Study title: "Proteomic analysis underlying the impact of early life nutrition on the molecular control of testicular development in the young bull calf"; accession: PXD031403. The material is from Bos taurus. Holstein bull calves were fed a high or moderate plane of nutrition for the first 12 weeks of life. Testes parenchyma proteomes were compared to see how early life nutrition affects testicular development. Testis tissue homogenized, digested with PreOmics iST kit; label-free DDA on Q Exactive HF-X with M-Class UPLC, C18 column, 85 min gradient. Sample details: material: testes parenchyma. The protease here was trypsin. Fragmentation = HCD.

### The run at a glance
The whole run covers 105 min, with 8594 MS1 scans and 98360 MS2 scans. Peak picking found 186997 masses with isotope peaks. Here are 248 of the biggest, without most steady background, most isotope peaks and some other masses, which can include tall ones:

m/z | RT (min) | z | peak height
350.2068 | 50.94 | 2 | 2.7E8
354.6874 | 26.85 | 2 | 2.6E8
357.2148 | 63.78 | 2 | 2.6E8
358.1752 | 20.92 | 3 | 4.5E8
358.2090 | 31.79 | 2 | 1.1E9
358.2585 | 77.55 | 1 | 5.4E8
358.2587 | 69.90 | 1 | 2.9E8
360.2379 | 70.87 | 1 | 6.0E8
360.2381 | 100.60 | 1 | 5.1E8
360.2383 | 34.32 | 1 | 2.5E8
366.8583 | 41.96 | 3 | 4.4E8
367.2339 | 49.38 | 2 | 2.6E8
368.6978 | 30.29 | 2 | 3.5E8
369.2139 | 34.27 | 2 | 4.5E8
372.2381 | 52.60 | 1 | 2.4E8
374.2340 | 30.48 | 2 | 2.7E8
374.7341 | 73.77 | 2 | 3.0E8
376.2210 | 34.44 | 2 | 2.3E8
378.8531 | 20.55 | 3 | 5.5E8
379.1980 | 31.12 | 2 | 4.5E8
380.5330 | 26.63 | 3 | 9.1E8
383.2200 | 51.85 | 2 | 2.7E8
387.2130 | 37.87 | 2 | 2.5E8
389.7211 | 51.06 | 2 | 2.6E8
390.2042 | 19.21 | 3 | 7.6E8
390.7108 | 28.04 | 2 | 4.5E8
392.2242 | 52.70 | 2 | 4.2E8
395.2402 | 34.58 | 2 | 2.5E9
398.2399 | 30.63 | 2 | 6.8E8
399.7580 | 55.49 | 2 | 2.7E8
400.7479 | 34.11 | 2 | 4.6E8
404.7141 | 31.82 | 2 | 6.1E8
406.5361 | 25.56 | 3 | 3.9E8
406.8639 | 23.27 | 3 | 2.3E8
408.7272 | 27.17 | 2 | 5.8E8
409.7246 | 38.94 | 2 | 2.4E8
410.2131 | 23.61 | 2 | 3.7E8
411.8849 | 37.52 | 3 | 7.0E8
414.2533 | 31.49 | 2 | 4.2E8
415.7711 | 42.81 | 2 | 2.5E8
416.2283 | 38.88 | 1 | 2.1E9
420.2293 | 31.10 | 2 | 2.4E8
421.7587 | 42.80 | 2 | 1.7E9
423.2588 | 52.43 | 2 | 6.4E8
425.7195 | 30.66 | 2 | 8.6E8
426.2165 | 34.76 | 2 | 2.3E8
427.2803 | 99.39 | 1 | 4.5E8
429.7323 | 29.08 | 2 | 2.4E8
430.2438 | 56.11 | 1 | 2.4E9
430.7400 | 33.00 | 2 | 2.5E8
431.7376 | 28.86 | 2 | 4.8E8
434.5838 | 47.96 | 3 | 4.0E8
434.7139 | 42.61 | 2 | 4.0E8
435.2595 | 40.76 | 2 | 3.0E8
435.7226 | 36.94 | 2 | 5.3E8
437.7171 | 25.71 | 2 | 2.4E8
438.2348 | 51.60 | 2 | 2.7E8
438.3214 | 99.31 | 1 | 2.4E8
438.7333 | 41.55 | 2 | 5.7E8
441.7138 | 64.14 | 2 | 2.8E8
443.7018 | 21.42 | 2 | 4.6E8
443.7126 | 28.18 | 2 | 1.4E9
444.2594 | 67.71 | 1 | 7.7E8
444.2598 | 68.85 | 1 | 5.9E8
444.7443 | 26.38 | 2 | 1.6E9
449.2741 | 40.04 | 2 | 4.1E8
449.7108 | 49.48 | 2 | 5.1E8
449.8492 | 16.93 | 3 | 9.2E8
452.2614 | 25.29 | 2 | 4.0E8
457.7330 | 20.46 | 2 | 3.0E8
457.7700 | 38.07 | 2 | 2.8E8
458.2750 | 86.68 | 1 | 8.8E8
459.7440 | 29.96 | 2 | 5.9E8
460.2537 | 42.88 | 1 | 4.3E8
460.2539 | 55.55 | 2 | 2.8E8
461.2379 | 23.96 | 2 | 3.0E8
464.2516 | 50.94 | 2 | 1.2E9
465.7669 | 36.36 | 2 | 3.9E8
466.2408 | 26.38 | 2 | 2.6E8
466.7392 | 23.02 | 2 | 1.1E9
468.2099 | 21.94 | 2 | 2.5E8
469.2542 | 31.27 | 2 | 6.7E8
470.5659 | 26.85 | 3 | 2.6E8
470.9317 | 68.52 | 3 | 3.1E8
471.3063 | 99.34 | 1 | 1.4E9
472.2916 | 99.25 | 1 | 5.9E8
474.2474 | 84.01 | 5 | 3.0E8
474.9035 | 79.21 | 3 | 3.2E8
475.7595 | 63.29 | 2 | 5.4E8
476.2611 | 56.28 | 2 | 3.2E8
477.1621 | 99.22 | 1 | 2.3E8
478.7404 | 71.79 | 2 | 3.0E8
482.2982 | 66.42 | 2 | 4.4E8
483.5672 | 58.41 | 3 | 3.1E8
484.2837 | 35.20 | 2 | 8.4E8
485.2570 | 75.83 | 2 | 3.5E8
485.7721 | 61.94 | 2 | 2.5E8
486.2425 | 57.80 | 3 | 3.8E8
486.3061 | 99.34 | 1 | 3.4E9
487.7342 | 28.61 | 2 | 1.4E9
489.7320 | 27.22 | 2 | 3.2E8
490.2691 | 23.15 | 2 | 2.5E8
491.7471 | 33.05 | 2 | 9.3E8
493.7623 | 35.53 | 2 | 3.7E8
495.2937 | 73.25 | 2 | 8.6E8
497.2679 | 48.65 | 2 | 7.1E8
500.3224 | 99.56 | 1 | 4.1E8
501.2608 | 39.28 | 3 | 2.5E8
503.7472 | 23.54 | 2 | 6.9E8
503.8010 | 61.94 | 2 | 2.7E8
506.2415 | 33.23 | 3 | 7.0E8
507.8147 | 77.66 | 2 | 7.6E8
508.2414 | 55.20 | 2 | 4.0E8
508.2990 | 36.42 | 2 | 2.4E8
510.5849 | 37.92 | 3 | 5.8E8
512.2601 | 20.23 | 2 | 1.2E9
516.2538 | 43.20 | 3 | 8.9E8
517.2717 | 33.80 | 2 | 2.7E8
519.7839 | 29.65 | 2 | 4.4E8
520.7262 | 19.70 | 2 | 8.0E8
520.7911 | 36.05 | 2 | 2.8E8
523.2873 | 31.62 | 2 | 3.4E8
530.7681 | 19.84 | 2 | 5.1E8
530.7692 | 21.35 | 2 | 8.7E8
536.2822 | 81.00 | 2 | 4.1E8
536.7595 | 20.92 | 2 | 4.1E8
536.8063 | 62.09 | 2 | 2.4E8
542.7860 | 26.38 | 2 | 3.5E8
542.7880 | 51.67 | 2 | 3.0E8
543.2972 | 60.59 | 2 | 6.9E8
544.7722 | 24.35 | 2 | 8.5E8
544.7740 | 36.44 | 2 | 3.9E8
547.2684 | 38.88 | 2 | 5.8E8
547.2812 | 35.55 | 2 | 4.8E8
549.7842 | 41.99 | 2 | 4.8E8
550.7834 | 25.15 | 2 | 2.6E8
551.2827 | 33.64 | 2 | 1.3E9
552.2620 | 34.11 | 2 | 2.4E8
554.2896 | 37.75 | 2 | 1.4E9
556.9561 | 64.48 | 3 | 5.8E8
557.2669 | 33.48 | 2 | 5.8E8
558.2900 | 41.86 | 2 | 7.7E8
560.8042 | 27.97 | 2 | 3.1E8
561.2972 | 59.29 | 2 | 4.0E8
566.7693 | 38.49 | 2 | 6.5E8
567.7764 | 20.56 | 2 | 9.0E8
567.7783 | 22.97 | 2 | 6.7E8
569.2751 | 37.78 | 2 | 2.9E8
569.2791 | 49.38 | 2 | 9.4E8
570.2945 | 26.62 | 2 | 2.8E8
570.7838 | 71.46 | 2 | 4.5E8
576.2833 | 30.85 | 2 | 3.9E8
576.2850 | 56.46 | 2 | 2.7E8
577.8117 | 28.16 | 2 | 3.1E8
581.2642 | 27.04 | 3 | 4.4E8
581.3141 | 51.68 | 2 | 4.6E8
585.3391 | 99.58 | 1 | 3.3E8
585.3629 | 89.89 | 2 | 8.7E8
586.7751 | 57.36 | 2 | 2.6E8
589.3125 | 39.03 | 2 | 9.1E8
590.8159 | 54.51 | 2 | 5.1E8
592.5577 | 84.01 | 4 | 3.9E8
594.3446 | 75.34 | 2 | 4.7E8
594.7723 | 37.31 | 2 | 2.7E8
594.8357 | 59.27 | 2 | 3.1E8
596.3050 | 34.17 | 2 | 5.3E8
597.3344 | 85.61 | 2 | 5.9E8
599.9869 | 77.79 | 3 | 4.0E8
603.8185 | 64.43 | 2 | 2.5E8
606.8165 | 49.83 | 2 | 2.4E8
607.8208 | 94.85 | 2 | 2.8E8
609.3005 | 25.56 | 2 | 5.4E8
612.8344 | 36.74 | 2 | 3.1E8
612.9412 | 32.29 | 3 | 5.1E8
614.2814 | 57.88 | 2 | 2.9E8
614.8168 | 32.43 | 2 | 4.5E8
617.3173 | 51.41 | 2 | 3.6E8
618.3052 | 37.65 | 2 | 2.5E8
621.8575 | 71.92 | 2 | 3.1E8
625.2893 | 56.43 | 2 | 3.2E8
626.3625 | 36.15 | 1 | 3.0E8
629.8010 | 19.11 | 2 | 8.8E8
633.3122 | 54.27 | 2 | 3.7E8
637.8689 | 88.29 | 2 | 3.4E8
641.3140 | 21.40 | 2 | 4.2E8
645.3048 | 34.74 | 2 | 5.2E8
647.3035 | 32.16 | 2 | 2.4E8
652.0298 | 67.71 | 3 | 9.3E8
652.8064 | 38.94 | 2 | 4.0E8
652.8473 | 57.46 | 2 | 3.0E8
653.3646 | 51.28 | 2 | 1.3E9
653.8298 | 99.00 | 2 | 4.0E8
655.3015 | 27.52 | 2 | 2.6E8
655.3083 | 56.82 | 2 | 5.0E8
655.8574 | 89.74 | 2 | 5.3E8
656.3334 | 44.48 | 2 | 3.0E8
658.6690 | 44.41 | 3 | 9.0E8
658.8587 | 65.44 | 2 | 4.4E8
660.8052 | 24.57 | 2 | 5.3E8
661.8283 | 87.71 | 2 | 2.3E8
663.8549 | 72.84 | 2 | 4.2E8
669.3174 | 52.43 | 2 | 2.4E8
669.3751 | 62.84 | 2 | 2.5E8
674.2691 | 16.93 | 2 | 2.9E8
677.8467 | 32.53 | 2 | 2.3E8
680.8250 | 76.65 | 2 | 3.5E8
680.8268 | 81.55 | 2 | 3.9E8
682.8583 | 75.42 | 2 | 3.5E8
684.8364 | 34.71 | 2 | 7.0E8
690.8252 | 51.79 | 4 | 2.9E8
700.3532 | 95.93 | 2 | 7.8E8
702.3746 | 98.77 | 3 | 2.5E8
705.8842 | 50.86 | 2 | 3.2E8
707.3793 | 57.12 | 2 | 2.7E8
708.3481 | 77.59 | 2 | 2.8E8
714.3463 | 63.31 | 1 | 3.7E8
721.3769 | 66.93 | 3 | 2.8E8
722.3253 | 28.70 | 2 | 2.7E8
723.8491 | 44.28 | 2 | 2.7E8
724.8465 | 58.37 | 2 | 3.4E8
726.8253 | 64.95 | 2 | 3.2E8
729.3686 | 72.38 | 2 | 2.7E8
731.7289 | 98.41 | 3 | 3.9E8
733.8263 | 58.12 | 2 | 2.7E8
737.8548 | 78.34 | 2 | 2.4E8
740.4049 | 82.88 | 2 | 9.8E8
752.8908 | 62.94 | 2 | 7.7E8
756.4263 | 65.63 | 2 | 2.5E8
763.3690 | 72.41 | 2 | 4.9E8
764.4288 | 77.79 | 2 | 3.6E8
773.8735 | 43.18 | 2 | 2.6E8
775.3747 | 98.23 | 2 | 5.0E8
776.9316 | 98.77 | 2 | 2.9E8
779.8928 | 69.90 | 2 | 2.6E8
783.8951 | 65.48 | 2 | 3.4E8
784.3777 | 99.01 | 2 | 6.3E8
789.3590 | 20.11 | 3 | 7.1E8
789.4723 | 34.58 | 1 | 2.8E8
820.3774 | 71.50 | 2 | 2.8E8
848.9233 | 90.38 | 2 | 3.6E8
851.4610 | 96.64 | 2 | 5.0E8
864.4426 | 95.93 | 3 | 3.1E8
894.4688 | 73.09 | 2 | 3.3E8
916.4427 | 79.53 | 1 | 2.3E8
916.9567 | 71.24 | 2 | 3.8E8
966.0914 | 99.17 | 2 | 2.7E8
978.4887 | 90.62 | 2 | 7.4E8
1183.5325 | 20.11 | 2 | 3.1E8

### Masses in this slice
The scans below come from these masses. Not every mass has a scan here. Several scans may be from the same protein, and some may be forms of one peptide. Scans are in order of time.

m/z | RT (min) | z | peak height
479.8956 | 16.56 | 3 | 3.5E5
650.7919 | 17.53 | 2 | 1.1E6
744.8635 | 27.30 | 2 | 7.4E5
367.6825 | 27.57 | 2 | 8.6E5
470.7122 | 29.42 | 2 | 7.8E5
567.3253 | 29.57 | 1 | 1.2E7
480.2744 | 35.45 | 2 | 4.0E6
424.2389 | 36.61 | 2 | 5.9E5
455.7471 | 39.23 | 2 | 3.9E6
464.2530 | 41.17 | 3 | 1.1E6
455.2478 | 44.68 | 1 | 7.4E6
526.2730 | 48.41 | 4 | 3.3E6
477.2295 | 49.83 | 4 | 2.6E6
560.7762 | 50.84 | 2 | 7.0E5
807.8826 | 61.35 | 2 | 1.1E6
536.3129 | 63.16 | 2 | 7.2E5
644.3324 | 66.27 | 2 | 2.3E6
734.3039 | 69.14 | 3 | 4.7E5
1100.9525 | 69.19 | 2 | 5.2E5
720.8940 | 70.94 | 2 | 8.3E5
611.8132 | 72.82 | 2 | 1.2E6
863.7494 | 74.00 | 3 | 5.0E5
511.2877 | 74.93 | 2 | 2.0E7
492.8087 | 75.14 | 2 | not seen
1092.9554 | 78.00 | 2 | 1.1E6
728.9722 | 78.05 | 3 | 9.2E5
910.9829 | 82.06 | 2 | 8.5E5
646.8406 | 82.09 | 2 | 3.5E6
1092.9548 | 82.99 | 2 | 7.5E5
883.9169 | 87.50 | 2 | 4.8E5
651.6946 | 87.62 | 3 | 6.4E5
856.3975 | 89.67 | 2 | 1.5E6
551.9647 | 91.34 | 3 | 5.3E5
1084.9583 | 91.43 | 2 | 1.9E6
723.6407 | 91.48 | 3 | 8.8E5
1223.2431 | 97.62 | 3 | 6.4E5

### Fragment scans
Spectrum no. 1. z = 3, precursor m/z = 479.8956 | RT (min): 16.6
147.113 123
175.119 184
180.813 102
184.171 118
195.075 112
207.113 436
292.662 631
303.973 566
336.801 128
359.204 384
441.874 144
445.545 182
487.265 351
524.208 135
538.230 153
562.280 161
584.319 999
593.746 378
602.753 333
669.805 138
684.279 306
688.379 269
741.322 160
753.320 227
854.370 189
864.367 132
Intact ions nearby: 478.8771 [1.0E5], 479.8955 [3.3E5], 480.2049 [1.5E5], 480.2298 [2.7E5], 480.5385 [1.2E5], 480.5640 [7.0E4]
Suggested sequence: VNGHSEETPQSPR
P(correct): 0.99
Interpreted peaks: y1 175.119, y5^2 292.662, y3 359.204, y4 487.265, y5 584.319, y12^2 669.805, b7 753.320, b8 854.370

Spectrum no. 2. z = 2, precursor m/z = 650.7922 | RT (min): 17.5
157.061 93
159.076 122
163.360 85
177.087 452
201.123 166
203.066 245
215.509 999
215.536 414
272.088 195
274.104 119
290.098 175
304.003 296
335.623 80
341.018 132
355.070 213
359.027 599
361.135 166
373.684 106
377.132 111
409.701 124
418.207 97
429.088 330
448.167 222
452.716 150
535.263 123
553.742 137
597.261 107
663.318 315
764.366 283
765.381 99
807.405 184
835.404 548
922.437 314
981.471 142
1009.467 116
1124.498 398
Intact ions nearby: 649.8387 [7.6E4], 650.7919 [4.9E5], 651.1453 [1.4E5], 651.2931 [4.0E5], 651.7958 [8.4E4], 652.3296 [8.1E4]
Suggested sequence: GRGYTQTASSDSA
P(correct): 0.99
Interpreted peaks: y2-H2O 159.076, y2 177.087, SD internal 203.066, SSD-H2O internal 272.088, y3-H2O 274.104, SSD internal 290.098, y4-H2O 361.135, b7-H2O^2 373.684, SSDS internal 377.132, b8^2 418.207, y5-H2O 448.167, b9-H2O^2 452.716, b5 535.263, b11-H2O^2 553.742, b12-H2O^2 597.261, b6 663.318, b7 764.366, a8 807.405, b8 835.404, b9 922.437, a10 981.471, b10 1009.467, b11 1124.498

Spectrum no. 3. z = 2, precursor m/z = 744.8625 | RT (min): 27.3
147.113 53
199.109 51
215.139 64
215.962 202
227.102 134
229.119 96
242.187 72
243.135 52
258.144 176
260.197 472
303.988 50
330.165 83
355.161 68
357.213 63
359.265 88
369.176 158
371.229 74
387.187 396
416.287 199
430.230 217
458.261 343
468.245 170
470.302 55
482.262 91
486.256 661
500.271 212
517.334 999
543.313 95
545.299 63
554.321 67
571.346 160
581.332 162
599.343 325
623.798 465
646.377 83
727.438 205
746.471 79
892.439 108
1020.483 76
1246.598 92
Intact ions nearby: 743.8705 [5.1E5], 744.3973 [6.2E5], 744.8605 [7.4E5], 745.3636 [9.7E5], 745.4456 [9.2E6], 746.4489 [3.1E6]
Suggested sequence: LEPEQSTSNLNEK
P(correct): 0.75
Interpreted peaks: y1 147.113, a2 215.139, b2 243.135, y2-H2O 258.144, PEQ internal 355.161, y4-NH3 486.256, y11^2 623.798, y8 892.439, y11 1246.598

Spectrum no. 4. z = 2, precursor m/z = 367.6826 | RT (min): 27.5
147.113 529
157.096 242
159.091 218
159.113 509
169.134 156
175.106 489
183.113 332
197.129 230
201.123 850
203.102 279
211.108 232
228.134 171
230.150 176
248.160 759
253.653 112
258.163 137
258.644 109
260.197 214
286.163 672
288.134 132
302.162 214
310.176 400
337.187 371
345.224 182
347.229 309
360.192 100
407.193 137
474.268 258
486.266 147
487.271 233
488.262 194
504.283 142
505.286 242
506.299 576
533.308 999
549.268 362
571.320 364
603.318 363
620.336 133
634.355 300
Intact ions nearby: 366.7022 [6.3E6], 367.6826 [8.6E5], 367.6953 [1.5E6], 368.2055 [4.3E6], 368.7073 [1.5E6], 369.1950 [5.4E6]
Suggested sequence: no confident match

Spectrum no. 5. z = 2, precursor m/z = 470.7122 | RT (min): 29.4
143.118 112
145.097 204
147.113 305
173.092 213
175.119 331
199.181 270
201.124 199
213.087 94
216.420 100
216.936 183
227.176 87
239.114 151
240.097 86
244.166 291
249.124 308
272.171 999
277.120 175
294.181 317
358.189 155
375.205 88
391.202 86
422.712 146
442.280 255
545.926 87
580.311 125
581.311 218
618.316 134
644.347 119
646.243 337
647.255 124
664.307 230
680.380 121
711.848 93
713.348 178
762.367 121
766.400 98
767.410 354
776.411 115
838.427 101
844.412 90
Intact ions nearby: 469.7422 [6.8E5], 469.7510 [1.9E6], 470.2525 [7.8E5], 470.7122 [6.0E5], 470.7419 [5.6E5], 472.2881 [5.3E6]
Suggested sequence: FEYNDPR
P(correct): 0.75
Interpreted peaks: y1 175.119, a2 249.124, y2 272.171, b2 277.120, y5 664.307

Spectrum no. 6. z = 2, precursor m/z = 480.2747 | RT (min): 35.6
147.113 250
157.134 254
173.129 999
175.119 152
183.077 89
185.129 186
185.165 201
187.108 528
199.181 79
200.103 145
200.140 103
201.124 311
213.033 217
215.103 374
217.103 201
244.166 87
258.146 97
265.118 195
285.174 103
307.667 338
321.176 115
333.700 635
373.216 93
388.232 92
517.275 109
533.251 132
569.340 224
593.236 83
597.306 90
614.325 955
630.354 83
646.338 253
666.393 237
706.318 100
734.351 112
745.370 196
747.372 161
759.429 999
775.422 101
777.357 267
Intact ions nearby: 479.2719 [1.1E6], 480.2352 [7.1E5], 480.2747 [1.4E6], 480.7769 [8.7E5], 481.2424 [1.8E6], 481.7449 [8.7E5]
Suggested sequence: TVLLQEEK
P(correct): 0.98
Interpreted peaks: y1 147.113, a2 173.129, b2 201.124, y2-H2O 258.146, y4 533.251, y5 646.338, b6-H2O 666.393, y6 759.429

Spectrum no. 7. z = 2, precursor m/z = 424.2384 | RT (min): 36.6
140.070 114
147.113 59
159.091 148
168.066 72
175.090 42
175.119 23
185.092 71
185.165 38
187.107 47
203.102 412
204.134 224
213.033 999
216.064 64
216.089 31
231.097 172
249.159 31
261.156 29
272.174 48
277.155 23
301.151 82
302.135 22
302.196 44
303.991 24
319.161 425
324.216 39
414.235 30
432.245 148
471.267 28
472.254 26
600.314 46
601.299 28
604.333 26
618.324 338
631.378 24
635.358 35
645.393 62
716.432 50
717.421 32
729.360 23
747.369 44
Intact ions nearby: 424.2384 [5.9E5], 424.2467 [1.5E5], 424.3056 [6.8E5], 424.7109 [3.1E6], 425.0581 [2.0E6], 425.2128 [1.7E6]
Suggested sequence: MAALTVGGK
P(correct): 0.90
Interpreted peaks: y1 147.113, a2 175.090, y2-NH3 187.107, y2 204.134, y3 261.156, y7 645.393, y8 716.432
Likely also present: TEWLDGK [z=2] - b2 231.097, y3 319.161, y4 432.245, y5 618.324, y6 747.369

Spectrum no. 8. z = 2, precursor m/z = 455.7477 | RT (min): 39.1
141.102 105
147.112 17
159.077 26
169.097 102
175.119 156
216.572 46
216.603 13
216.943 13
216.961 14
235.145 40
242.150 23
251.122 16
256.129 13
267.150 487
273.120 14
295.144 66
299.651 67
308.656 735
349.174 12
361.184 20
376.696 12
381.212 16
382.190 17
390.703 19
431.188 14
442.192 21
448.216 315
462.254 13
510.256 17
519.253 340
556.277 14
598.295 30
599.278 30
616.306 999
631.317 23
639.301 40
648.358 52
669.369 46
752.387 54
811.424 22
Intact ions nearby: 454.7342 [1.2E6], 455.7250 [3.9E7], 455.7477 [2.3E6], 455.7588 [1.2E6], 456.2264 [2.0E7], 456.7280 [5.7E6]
Suggested sequence: VYSVLSDK
P(correct): 0.90
Interpreted peaks: y1 147.112, a2 235.145, y3 349.174, y4 462.254, y6 648.358, y7 811.424
Likely also present: FFPASADR [z=2] - y1 175.119, b2 295.144, y3 361.184, y4 448.216, y5 519.253, y6 616.306

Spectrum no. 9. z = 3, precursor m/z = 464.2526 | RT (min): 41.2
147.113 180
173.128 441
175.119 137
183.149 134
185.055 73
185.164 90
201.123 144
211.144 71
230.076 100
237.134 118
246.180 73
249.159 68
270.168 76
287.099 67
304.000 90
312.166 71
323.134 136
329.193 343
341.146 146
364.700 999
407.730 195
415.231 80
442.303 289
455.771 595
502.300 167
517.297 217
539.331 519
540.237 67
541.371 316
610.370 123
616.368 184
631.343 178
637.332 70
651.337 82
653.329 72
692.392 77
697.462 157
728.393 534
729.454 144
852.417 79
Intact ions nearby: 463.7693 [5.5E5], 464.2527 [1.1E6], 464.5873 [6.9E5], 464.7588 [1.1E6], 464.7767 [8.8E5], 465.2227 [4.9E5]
Suggested sequence: VSHSELQAPIPGR
P(correct): 0.99
Interpreted peaks: y1 175.119, y5^2 270.168, y3-NH3 312.166, y3 329.193, y5 539.331, b5 540.237, y6 610.370, y12-H2O^2 637.332, b6 653.329, b8 852.417
Likely also present: DNGVVPVVK [z=2] - y1 147.113, b2 230.076, y2 246.180, b3 287.099, y4 442.303, y5 541.371, y7 697.462

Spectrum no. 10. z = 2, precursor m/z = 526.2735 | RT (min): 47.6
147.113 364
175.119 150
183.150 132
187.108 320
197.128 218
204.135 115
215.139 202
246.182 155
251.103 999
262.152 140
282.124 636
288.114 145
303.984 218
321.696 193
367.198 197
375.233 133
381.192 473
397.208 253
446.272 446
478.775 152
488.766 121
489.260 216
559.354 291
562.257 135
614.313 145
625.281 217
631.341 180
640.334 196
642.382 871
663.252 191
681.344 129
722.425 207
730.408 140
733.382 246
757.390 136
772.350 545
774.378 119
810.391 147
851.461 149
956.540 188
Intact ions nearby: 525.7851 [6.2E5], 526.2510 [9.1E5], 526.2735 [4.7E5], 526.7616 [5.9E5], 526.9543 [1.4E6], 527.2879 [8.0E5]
Suggested sequence: EAEYIALSR
P(correct): 0.90
Interpreted peaks: y1 175.119, y2 262.152, y3 375.233, y4 446.272, y5 559.354, y6 722.425, y7 851.461

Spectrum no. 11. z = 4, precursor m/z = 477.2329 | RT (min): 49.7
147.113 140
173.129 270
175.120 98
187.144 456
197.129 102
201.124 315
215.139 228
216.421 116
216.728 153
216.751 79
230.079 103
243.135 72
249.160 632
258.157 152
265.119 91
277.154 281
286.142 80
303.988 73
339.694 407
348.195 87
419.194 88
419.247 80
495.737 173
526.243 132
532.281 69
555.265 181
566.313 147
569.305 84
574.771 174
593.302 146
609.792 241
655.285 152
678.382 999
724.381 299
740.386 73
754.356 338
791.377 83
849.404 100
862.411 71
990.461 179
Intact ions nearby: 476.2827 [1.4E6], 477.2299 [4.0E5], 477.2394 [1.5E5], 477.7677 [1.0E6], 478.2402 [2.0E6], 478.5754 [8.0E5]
Suggested sequence: ELPRDFPYEEDSRPR
P(correct): 0.90
Interpreted peaks: y1 175.120, a2 215.139, b2 243.135, y4^2 258.157, y8^2 526.243, y13^3 555.265, y9^2 574.771, b5-H2O 593.302

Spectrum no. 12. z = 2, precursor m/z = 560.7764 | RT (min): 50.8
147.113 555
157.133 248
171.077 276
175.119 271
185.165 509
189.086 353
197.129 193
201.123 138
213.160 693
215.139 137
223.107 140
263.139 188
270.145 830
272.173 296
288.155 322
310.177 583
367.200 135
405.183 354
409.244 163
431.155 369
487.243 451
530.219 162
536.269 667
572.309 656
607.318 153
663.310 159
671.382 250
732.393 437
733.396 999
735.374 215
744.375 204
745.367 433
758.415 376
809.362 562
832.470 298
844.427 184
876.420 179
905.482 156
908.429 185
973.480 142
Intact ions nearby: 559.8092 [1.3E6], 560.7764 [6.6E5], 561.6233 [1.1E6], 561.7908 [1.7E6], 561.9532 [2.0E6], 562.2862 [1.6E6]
Suggested sequence: FPNVEC[Carbamidomethyl]INK
P(correct): 0.99
Interpreted peaks: y1 147.113, y8^2 487.243, y5 663.310, y6-H2O 744.375, y6-NH3 745.367, y7 876.420, y8 973.480

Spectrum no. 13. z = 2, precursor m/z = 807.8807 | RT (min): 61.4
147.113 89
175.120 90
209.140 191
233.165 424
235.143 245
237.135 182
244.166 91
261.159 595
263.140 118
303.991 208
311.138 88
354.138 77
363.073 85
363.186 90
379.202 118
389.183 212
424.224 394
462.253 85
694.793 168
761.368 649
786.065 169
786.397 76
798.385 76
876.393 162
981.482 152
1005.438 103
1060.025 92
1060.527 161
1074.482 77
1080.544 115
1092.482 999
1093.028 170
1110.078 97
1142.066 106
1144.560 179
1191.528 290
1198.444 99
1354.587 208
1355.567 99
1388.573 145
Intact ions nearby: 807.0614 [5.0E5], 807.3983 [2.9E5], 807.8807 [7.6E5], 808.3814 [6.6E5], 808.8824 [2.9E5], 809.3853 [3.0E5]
Suggested sequence: LFYVSEDPSDVSEK
P(correct): 0.99
Interpreted peaks: y1 147.113, a2 233.165, YV-CO internal 235.143, b2 261.159, YV internal 263.140, FY internal 311.138, y3 363.186, b3 424.224, y4 462.253, y7 761.368, y8 876.393, y9 1005.438, y10 1092.482, y11 1191.528, y12 1354.587

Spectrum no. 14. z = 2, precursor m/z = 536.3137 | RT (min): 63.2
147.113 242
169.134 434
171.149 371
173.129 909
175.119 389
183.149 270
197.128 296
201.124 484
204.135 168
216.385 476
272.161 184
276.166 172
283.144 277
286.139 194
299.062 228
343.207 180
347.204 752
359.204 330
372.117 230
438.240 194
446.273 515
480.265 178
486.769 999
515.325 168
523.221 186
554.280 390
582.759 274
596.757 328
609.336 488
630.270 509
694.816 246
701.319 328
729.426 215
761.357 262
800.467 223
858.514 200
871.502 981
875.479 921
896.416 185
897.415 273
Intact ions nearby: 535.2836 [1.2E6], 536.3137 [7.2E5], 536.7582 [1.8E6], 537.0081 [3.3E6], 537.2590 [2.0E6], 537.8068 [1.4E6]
Suggested sequence: TVAAVDLLNR
P(correct): 0.99
Interpreted peaks: a2 173.129, y1 175.119, b2 201.124, b3 272.161, AVD internal 286.139, y6 729.426, y7 800.467, y8 871.502

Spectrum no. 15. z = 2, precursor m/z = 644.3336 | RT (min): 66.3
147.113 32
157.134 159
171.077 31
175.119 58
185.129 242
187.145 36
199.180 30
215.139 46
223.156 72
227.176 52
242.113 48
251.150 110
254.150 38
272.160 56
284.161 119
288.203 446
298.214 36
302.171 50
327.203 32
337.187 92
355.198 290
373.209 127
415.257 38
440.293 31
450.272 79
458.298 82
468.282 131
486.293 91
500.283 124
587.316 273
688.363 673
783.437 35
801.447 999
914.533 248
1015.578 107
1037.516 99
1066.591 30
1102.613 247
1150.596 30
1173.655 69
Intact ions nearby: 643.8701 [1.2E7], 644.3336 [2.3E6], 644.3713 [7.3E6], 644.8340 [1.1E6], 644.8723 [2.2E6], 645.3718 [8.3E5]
Suggested sequence: HLQEEIYEVK
P(correct): 0.35
Runners-up: HLTDAFLDEVK (prob. 0.25)
Interpreted peaks, taking the likeliest candidate: y1 147.113, a2 223.156, b2 251.150, y8 1037.516, y9 1150.596
Likely also present: IASTILTSPDLR [z=2] - y1 175.119, b2 185.129, b3 272.160, y2 288.203, b4 373.209, b5 486.293, y4 500.283, y5 587.316, y6 688.363, y7 801.447, y8 914.533, y9 1015.578, y10 1102.613, y11 1173.655

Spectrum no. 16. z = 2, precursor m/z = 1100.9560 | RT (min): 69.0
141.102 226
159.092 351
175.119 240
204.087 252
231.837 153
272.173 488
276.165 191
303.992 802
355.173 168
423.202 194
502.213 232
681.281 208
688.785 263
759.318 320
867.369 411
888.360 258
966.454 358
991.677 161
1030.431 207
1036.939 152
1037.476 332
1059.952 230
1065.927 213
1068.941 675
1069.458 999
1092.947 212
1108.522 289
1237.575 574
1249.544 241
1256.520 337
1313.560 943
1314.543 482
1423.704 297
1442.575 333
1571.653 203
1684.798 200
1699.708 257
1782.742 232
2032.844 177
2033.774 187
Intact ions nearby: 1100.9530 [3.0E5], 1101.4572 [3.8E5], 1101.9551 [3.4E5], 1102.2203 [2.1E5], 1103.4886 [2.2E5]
Suggested sequence: APWM[Oxidation]EQEGPEYWEEM[Oxidation]TR
P(correct): 0.99
Interpreted peaks: a2 141.102, imm. W 159.092, y1 175.119, y2 276.165, b3 355.173, y3 423.202, b4 502.213, y5 681.281, b6 759.318, y6 867.369, b7 888.360, y7 1030.431, y10-CH4SO 1249.544, y9 1256.520, y10 1313.560, y11 1442.575, y13 1699.708, y14-CH4SO 1782.742, y15 2032.844

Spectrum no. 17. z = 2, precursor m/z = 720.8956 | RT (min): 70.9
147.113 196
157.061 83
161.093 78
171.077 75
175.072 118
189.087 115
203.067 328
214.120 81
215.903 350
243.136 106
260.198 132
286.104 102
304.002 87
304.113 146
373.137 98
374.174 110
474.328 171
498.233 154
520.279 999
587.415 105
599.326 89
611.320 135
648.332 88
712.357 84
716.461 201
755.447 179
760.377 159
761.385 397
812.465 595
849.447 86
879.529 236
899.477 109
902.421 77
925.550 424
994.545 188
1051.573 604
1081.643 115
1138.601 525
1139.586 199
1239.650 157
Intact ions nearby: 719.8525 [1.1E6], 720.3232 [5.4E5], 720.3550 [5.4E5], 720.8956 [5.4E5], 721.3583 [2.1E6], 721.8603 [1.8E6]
Suggested sequence: GSAGSGVIGPVEAAIR
P(correct): 0.90
Interpreted peaks: b7-H2O 498.233, b8-H2O 611.320, y7 755.447, y8 812.465, y9 925.550, y11 1081.643
Likely also present: SDTSGDYEITLLK [z=2] - y1 147.113, b2 203.067, y2 260.198, b3 304.113, y4 474.328, y5 587.415, y8 994.545, y9 1051.573, y10 1138.601, y11 1239.650

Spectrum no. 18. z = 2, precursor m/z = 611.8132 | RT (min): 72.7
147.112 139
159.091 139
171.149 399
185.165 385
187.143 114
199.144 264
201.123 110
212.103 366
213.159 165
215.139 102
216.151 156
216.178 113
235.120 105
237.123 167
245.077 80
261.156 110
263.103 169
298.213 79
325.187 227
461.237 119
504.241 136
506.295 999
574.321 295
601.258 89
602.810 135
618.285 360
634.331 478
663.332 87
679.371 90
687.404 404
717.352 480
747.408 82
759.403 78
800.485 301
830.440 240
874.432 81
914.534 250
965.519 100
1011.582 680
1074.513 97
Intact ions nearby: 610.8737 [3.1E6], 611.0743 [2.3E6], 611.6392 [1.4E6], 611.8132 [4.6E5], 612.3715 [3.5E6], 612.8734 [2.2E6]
Suggested sequence: QEAFIPFSAGR
P(correct): 0.90
Interpreted peaks: parent-H2O^2 602.810, y6 634.331, y7 747.408, y9 965.519
Likely also present: VVVAENFDEIVNNENK [z=3] - y1 147.112, b2 199.144, y2 261.156, b3 298.213, y4 504.241, y5 618.285, y6 717.352, b7 759.403, y7 830.440, b8 874.432, y9 1074.513

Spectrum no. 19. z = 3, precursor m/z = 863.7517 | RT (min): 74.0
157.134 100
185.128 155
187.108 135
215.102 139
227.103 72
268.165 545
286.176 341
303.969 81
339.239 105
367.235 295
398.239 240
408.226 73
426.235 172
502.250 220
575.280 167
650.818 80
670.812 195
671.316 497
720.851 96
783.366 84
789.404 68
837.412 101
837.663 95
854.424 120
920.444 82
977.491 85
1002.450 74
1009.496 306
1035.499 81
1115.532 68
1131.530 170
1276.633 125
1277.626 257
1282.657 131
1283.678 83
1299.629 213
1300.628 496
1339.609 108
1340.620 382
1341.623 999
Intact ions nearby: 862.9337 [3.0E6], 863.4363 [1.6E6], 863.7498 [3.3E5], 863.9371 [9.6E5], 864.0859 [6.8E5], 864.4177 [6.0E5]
Suggested sequence: DVIDEPILEEPSRLQESM[Oxidation]ETSR
P(correct): 0.60
Interpreted peaks: a2 187.108, b2 215.102, y5-CH4SO 575.280, y13^2 783.366, y17-CH4SO^2 977.491, y17^2 1009.496, y19^2 1131.530, y11 1339.609

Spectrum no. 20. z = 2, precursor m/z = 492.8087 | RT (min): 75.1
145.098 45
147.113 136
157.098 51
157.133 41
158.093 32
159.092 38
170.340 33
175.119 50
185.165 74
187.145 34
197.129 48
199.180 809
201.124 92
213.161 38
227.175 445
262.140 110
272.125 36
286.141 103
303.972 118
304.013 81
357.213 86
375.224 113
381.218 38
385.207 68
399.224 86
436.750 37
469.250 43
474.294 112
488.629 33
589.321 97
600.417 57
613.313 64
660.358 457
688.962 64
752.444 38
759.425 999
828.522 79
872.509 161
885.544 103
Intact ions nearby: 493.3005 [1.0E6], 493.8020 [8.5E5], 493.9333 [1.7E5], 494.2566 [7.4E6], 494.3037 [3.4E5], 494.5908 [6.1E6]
Suggested sequence: VGDLIQLVK
P(correct): 0.90
Interpreted peaks: y1 147.113, b2 157.098, b3 272.125, a4 357.213, b4 385.207, y7 828.522, y8 885.544
Likely also present: LLVADVLDK [z=2] - b2 227.175, y2 262.140, y3 375.224, y4 474.294, y5 589.321, y6 660.358, y7 759.425, y8 872.509

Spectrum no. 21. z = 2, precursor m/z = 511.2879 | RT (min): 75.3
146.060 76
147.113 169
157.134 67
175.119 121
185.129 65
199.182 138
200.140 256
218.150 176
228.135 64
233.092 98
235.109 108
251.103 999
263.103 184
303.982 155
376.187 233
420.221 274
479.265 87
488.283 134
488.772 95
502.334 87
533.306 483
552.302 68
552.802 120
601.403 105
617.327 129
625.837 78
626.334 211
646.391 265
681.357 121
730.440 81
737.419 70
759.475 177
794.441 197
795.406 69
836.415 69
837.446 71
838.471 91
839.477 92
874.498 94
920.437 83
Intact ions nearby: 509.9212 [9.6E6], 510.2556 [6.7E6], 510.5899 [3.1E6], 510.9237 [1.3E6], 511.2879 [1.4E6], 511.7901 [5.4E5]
Suggested sequence: FDLLISSAR
P(correct): 0.99
Interpreted peaks: y1 175.119, a2 235.109, b2 263.103, b3 376.187, y4 420.221, y5 533.306, y6 646.391, y7 759.475, y8 874.498

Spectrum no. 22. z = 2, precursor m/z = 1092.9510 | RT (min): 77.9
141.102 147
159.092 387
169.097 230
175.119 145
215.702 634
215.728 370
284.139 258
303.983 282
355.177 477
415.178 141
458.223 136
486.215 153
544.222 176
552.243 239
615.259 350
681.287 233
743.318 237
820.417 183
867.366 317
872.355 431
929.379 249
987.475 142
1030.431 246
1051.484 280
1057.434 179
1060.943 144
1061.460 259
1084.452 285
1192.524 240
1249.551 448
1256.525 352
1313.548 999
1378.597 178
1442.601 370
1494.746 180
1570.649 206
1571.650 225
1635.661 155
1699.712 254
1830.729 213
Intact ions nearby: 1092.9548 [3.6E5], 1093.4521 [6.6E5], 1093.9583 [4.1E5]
Relative to scan 16, the neutral mass is about 16.01 Da lighter. Recurring here: that scan's b3, y1, y5, y6, y7, y9, y10 and y11. Moved by the same mass: that scan's b4 to 486.215, b6 to 743.318, b7 to 872.355.
Suggested sequence: APWMEQEGPEYWEEM[Oxidation]TR
P(correct): 0.99
Interpreted peaks: a2 141.102, imm. W 159.092, b2 169.097, y1 175.119, PW internal 284.139, b3 355.177, PWM internal 415.178, a4 458.223, b4 486.215, PWME internal 544.222, y4 552.243, b5 615.259, y5 681.287, b6 743.318, y6 867.366, b7 872.355, b8 929.379, y7 1030.431, y16^2 1057.434, y9-CH4SO 1192.524, y10-CH4SO 1249.551, y9 1256.525, y10 1313.548, y11-CH4SO 1378.597, y11 1442.601, y12 1570.649, y12 M+1 1571.650, y14 1830.729

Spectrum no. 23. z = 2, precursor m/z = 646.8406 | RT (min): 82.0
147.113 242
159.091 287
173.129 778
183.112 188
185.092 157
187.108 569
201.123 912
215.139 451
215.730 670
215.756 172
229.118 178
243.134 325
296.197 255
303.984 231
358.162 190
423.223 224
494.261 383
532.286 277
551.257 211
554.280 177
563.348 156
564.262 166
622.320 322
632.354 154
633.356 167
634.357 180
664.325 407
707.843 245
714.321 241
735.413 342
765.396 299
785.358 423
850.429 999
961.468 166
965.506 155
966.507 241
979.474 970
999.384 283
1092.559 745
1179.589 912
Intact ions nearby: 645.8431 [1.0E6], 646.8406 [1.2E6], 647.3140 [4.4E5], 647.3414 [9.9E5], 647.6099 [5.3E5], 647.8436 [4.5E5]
Suggested sequence: ISLEDIQAFEK
P(correct): 0.99
Interpreted peaks: y1 147.113, a2 173.129, b2-H2O 183.112, b2 201.123, LE-CO internal 215.139, DI internal 229.118, LE internal 243.134, b3-H2O 296.197, LED internal 358.162, y3 423.223, y4 494.261, y5 622.320, y7 850.429, y8-H2O 961.468, y8 979.474, y9 1092.559, y10 1179.589
Likely also present: AHDGGIYAISWSPDSTHLLSASGDK [z=4] - b6 551.257, y6 564.262, b7 714.321, b8 785.358

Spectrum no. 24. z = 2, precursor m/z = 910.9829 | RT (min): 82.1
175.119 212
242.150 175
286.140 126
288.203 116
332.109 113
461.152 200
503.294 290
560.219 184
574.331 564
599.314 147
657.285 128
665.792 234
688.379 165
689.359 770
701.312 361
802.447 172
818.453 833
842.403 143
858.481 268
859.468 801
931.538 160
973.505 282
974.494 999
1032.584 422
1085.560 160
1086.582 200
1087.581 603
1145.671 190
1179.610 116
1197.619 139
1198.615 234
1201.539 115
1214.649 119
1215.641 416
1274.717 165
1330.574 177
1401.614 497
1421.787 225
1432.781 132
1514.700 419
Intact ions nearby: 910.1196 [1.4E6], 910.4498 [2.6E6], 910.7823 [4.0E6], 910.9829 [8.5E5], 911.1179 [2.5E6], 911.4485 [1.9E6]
Suggested sequence: unknown
Some peaks fit a peptide that may have been co-isolated: SATQSAEITIPVTFQAR [z=2] - y1 175.119, y7 818.453, y8 931.538, y9 1032.584, y10 1145.671, y11 1274.717, y13 1432.781

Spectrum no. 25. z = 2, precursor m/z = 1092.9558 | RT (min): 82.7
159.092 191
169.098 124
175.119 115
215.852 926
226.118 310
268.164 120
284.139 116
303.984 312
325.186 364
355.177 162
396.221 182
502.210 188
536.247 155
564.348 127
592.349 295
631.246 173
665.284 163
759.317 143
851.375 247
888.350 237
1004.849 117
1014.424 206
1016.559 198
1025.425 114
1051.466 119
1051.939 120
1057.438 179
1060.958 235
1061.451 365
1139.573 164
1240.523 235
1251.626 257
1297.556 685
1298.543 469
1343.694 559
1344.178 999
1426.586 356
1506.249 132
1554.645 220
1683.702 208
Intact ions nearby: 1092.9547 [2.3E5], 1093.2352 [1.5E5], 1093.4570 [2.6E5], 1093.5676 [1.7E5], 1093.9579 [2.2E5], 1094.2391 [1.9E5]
Same precursor as scan 22, but 5 min later. A modification may sit on another residue here, which would move the fragments between the two sites. The peaks in common include that scan's b2, b3, y1 and y16^2.
Suggested sequence: APWM[Oxidation]EQEGPEYWEEMTR
P(correct): 0.99
Interpreted peaks: imm. W 159.092, b2 169.098, y1 175.119, b3 355.177, b4 502.210, y4 536.247, b5 631.246, y5 665.284, b6 759.317, y6 851.375, b7 888.350, y7 1014.424, y16^2 1057.438, parent-CH4SO^2 1060.958, parent-CH4SO^2 M+1 1061.451, y9 1240.523, y10 1297.556, y11 1426.586, y12 1554.645, y13 1683.702

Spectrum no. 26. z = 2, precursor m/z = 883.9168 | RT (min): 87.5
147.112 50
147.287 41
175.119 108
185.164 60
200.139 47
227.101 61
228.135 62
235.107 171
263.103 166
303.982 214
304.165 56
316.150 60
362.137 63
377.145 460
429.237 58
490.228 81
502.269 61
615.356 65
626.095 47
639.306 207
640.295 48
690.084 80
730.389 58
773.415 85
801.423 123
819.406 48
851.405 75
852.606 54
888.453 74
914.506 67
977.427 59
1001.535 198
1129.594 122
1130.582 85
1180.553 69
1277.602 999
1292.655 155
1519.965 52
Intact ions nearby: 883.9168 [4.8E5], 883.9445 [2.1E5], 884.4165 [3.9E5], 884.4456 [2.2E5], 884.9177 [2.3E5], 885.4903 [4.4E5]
Suggested sequence: DFNLPEYDLNIEER
P(correct): 0.99
Interpreted peaks: y1 175.119, NL-CO internal 200.139, PE internal 227.101, NL internal 228.135, a2 235.107, b2 263.103, y2 304.165, b3 377.145, b4 490.228, y10^2 639.306, y6 773.415, y7 888.453, y9 1180.553, y10 1277.602

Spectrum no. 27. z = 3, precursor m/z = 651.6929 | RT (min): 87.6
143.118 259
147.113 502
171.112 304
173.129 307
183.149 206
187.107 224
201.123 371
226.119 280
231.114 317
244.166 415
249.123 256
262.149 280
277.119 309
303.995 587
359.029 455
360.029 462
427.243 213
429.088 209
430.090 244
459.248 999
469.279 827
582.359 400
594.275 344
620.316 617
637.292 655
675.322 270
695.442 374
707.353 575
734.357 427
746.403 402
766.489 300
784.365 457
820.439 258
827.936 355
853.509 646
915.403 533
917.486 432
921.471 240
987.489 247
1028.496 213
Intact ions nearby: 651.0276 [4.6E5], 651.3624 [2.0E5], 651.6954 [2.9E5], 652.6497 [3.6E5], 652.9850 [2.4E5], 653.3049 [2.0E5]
Suggested sequence: TVLQGSSEGAGLSALLPQPK
P(correct): 0.99
Interpreted peaks: y1 147.113, a2 173.129, b2 201.123, y2 244.166, y4 469.279, y5 582.359, y6 695.442, y7 766.489, y17^2 820.439, y8 853.509, b11 987.489

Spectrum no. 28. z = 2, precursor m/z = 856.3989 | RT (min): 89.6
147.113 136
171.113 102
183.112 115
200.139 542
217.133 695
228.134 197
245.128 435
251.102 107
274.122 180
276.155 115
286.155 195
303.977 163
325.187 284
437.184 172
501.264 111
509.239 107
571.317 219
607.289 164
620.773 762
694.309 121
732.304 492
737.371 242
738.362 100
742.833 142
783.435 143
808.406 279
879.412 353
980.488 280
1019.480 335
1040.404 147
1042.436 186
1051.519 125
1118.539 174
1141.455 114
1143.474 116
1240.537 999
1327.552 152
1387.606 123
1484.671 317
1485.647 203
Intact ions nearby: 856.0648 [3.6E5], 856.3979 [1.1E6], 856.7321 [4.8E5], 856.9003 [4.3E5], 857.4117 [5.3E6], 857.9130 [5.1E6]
Suggested sequence: NLPFPTYFPDEDEK
P(correct): 0.99
Interpreted peaks: y1 147.113, a2 200.139, PF-CO internal 217.133, b2 228.134, PF internal 245.128, y2 276.155, b3 325.187, FPTY internal 509.239, y10^2 620.773, y11^2 694.309, y6 732.304, y12^2 742.833, b8 980.488, y8 1042.436, y9 1143.474, y10 1240.537, y11 1387.606, y12 1484.671

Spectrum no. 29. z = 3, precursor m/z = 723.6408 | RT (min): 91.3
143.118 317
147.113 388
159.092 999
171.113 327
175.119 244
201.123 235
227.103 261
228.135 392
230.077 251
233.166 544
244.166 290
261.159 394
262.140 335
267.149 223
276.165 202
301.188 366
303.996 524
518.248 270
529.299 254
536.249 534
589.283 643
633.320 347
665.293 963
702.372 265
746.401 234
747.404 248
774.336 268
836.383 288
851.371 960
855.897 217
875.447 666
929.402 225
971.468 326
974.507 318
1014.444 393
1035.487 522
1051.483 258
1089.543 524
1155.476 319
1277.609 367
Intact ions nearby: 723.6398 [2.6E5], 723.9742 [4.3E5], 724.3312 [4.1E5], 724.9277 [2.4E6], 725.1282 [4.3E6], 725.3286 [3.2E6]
Compared with scan 22, this peptide measures about 15.99 Da lighter. The peaks in common include scan 22's y1. Shifted by that mass: scan 22's y4 to 536.249, y5 to 665.293, y6 to 851.371.
Suggested sequence: APWMEQEGPEYWEEMTR
P(correct): 0.90
Interpreted peaks: imm. W 159.092, y1 175.119, y2 276.165, y4 536.249, y5 665.293, y6 851.371, b10 1155.476
Likely also present: VAGMDVELTVEER [z=2] - b2 171.113, b3 228.135, y5 633.320, y6 746.401, y7 875.447, y9 1089.543, y11 1277.609

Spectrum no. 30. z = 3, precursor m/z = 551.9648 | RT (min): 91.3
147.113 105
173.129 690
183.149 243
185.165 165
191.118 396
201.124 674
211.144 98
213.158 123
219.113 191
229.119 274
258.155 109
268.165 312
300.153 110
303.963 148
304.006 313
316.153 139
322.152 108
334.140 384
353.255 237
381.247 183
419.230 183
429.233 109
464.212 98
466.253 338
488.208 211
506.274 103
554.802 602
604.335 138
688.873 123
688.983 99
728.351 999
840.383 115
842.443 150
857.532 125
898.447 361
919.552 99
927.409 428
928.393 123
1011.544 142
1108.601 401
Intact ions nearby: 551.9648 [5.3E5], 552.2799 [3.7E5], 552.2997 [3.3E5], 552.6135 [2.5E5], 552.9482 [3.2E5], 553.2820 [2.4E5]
Suggested sequence: FADIVPLGLPHMTSR
P(correct): 0.99
Interpreted peaks: a2 191.118, b2 219.113, PLG internal 268.165, ADI internal 300.153, y5^2 316.153, b3 334.140, PLGL internal 381.247, y9^2 506.274, y10^2 554.802, y11^2 604.335, y6 728.351, y9 1011.544, y10 1108.601

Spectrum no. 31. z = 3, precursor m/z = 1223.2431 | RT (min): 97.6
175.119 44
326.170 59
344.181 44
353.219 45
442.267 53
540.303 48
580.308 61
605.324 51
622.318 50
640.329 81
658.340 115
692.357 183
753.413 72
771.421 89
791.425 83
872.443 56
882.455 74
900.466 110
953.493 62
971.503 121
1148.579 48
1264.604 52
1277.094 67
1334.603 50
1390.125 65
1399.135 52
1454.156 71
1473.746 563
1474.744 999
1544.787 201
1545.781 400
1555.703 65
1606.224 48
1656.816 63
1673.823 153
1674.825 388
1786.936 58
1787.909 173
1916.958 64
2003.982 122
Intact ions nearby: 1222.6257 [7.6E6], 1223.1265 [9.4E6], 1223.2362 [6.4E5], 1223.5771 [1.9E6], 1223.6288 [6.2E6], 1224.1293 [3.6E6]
Suggested sequence: EITLTWQQDGEDLTQDMELVETRPSGDGTFQK
P(correct): 0.60
Interpreted peaks: b3-H2O 326.170, b3 344.181, b5-H2O 540.303, y5 580.308, b7 872.443, y23^2 1277.094, y24^2 1334.603, y25-NH3^2 1390.125, y26-NH3^2 1454.156, y27^2 1555.703, y28^2 1606.224

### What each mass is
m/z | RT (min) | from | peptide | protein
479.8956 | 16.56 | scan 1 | VNGHSEETPQSPR | ERBIN
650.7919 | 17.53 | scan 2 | GRGYTQTASSDSA | BoLA
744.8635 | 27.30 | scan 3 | LEPEQSTSNLNEK (uncertain) | RAD21, if the peptide is right
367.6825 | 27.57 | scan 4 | unknown | -
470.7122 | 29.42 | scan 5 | FEYNDPR (uncertain) | CYP2D14, if the peptide is right
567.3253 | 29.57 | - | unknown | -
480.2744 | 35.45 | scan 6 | TVLLQEEK | YIPF2
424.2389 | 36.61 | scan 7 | MAALTVGGK | MRPL3
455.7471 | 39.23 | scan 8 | VYSVLSDK | DNAJC9
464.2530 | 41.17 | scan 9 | VSHSELQAPIPGR | VAC14
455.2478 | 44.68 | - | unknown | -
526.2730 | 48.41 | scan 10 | EAEYIALSR | VWA8
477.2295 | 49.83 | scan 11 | ELPRDFPYEEDSRPR | RBM17
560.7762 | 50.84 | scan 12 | FPNVEC[Carbamidomethyl]INK | ERBIN
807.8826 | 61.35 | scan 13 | LFYVSEDPSDVSEK | AGL
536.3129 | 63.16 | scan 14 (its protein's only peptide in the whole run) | TVAAVDLLNR | TGFBRAP1 (rests on one peptide)
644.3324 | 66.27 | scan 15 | HLQEEIYEVK (only a guess) | IKBIP, if the peptide is right
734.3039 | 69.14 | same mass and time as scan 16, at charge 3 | APWM[Oxidation]EQEGPEYWEEM[Oxidation]TR | BoLA
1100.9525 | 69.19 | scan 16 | APWM[Oxidation]EQEGPEYWEEM[Oxidation]TR | BoLA
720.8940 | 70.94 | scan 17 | GSAGSGVIGPVEAAIR | BOLA1
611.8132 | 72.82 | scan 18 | QEAFIPFSAGR | CYP2D14
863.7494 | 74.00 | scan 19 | DVIDEPILEEPSRLQESM[Oxidation]ETSR (uncertain) | RAD21, if the peptide is right
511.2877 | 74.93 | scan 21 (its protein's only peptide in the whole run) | FDLLISSAR | GMEB1 (rests on one peptide)
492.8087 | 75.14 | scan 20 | VGDLIQLVK | CDK5RAP2
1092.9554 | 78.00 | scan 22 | APWMEQEGPEYWEEM[Oxidation]TR | BoLA
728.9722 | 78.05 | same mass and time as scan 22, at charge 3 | APWMEQEGPEYWEEM[Oxidation]TR | BoLA
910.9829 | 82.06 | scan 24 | unknown | -
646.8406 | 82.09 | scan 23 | ISLEDIQAFEK | DNAJC9
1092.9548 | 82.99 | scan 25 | APWM[Oxidation]EQEGPEYWEEMTR | BoLA
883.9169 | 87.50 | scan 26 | DFNLPEYDLNIEER | ERBIN
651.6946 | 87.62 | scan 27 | TVLQGSSEGAGLSALLPQPK | PRCC
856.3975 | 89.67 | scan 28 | NLPFPTYFPDEDEK | MRPL3
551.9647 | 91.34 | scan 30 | FADIVPLGLPHMTSR | CYP2D14
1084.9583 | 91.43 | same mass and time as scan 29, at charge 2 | APWMEQEGPEYWEEMTR | BoLA
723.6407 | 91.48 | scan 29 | APWMEQEGPEYWEEMTR | BoLA
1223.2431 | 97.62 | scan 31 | EITLTWQQDGEDLTQDMELVETRPSGDGTFQK (uncertain) | BoLA, if the peptide is right

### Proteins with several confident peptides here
- Scans 1, 12 and 26: 3 peptides of Erbin (ERBIN, E1BKT3). These scans cover residues 727-740 and 813-834 of its 1460 residues.
- Scans 2, 16, 22, 25 and 29: 2 peptides of Ig-like domain-containing protein (BoLA, F1MZQ5). These scans cover residues 70-86 and 336-348 of its 360 residues. Scan 31 may belong here too.
- Scans 7 and 28: 2 peptides of Large ribosomal subunit protein uL3m (MRPL3, Q3ZBX6). These scans cover residues 142-150 and 313-326 of its 348 residues.
- Scans 8 and 23: 2 peptides of DnaJ homolog subfamily C member 9 (DNAJC9, A0A3Q1NAY5). These scans cover residues 65-72 and 108-118 of its 260 residues.
- Scans 18 and 30: 2 peptides of Cytochrome P450 2D14 (CYP2D14, Q01361). These scans cover residues 369-383 and 433-443 of its 500 residues. Scan 5 may belong here too.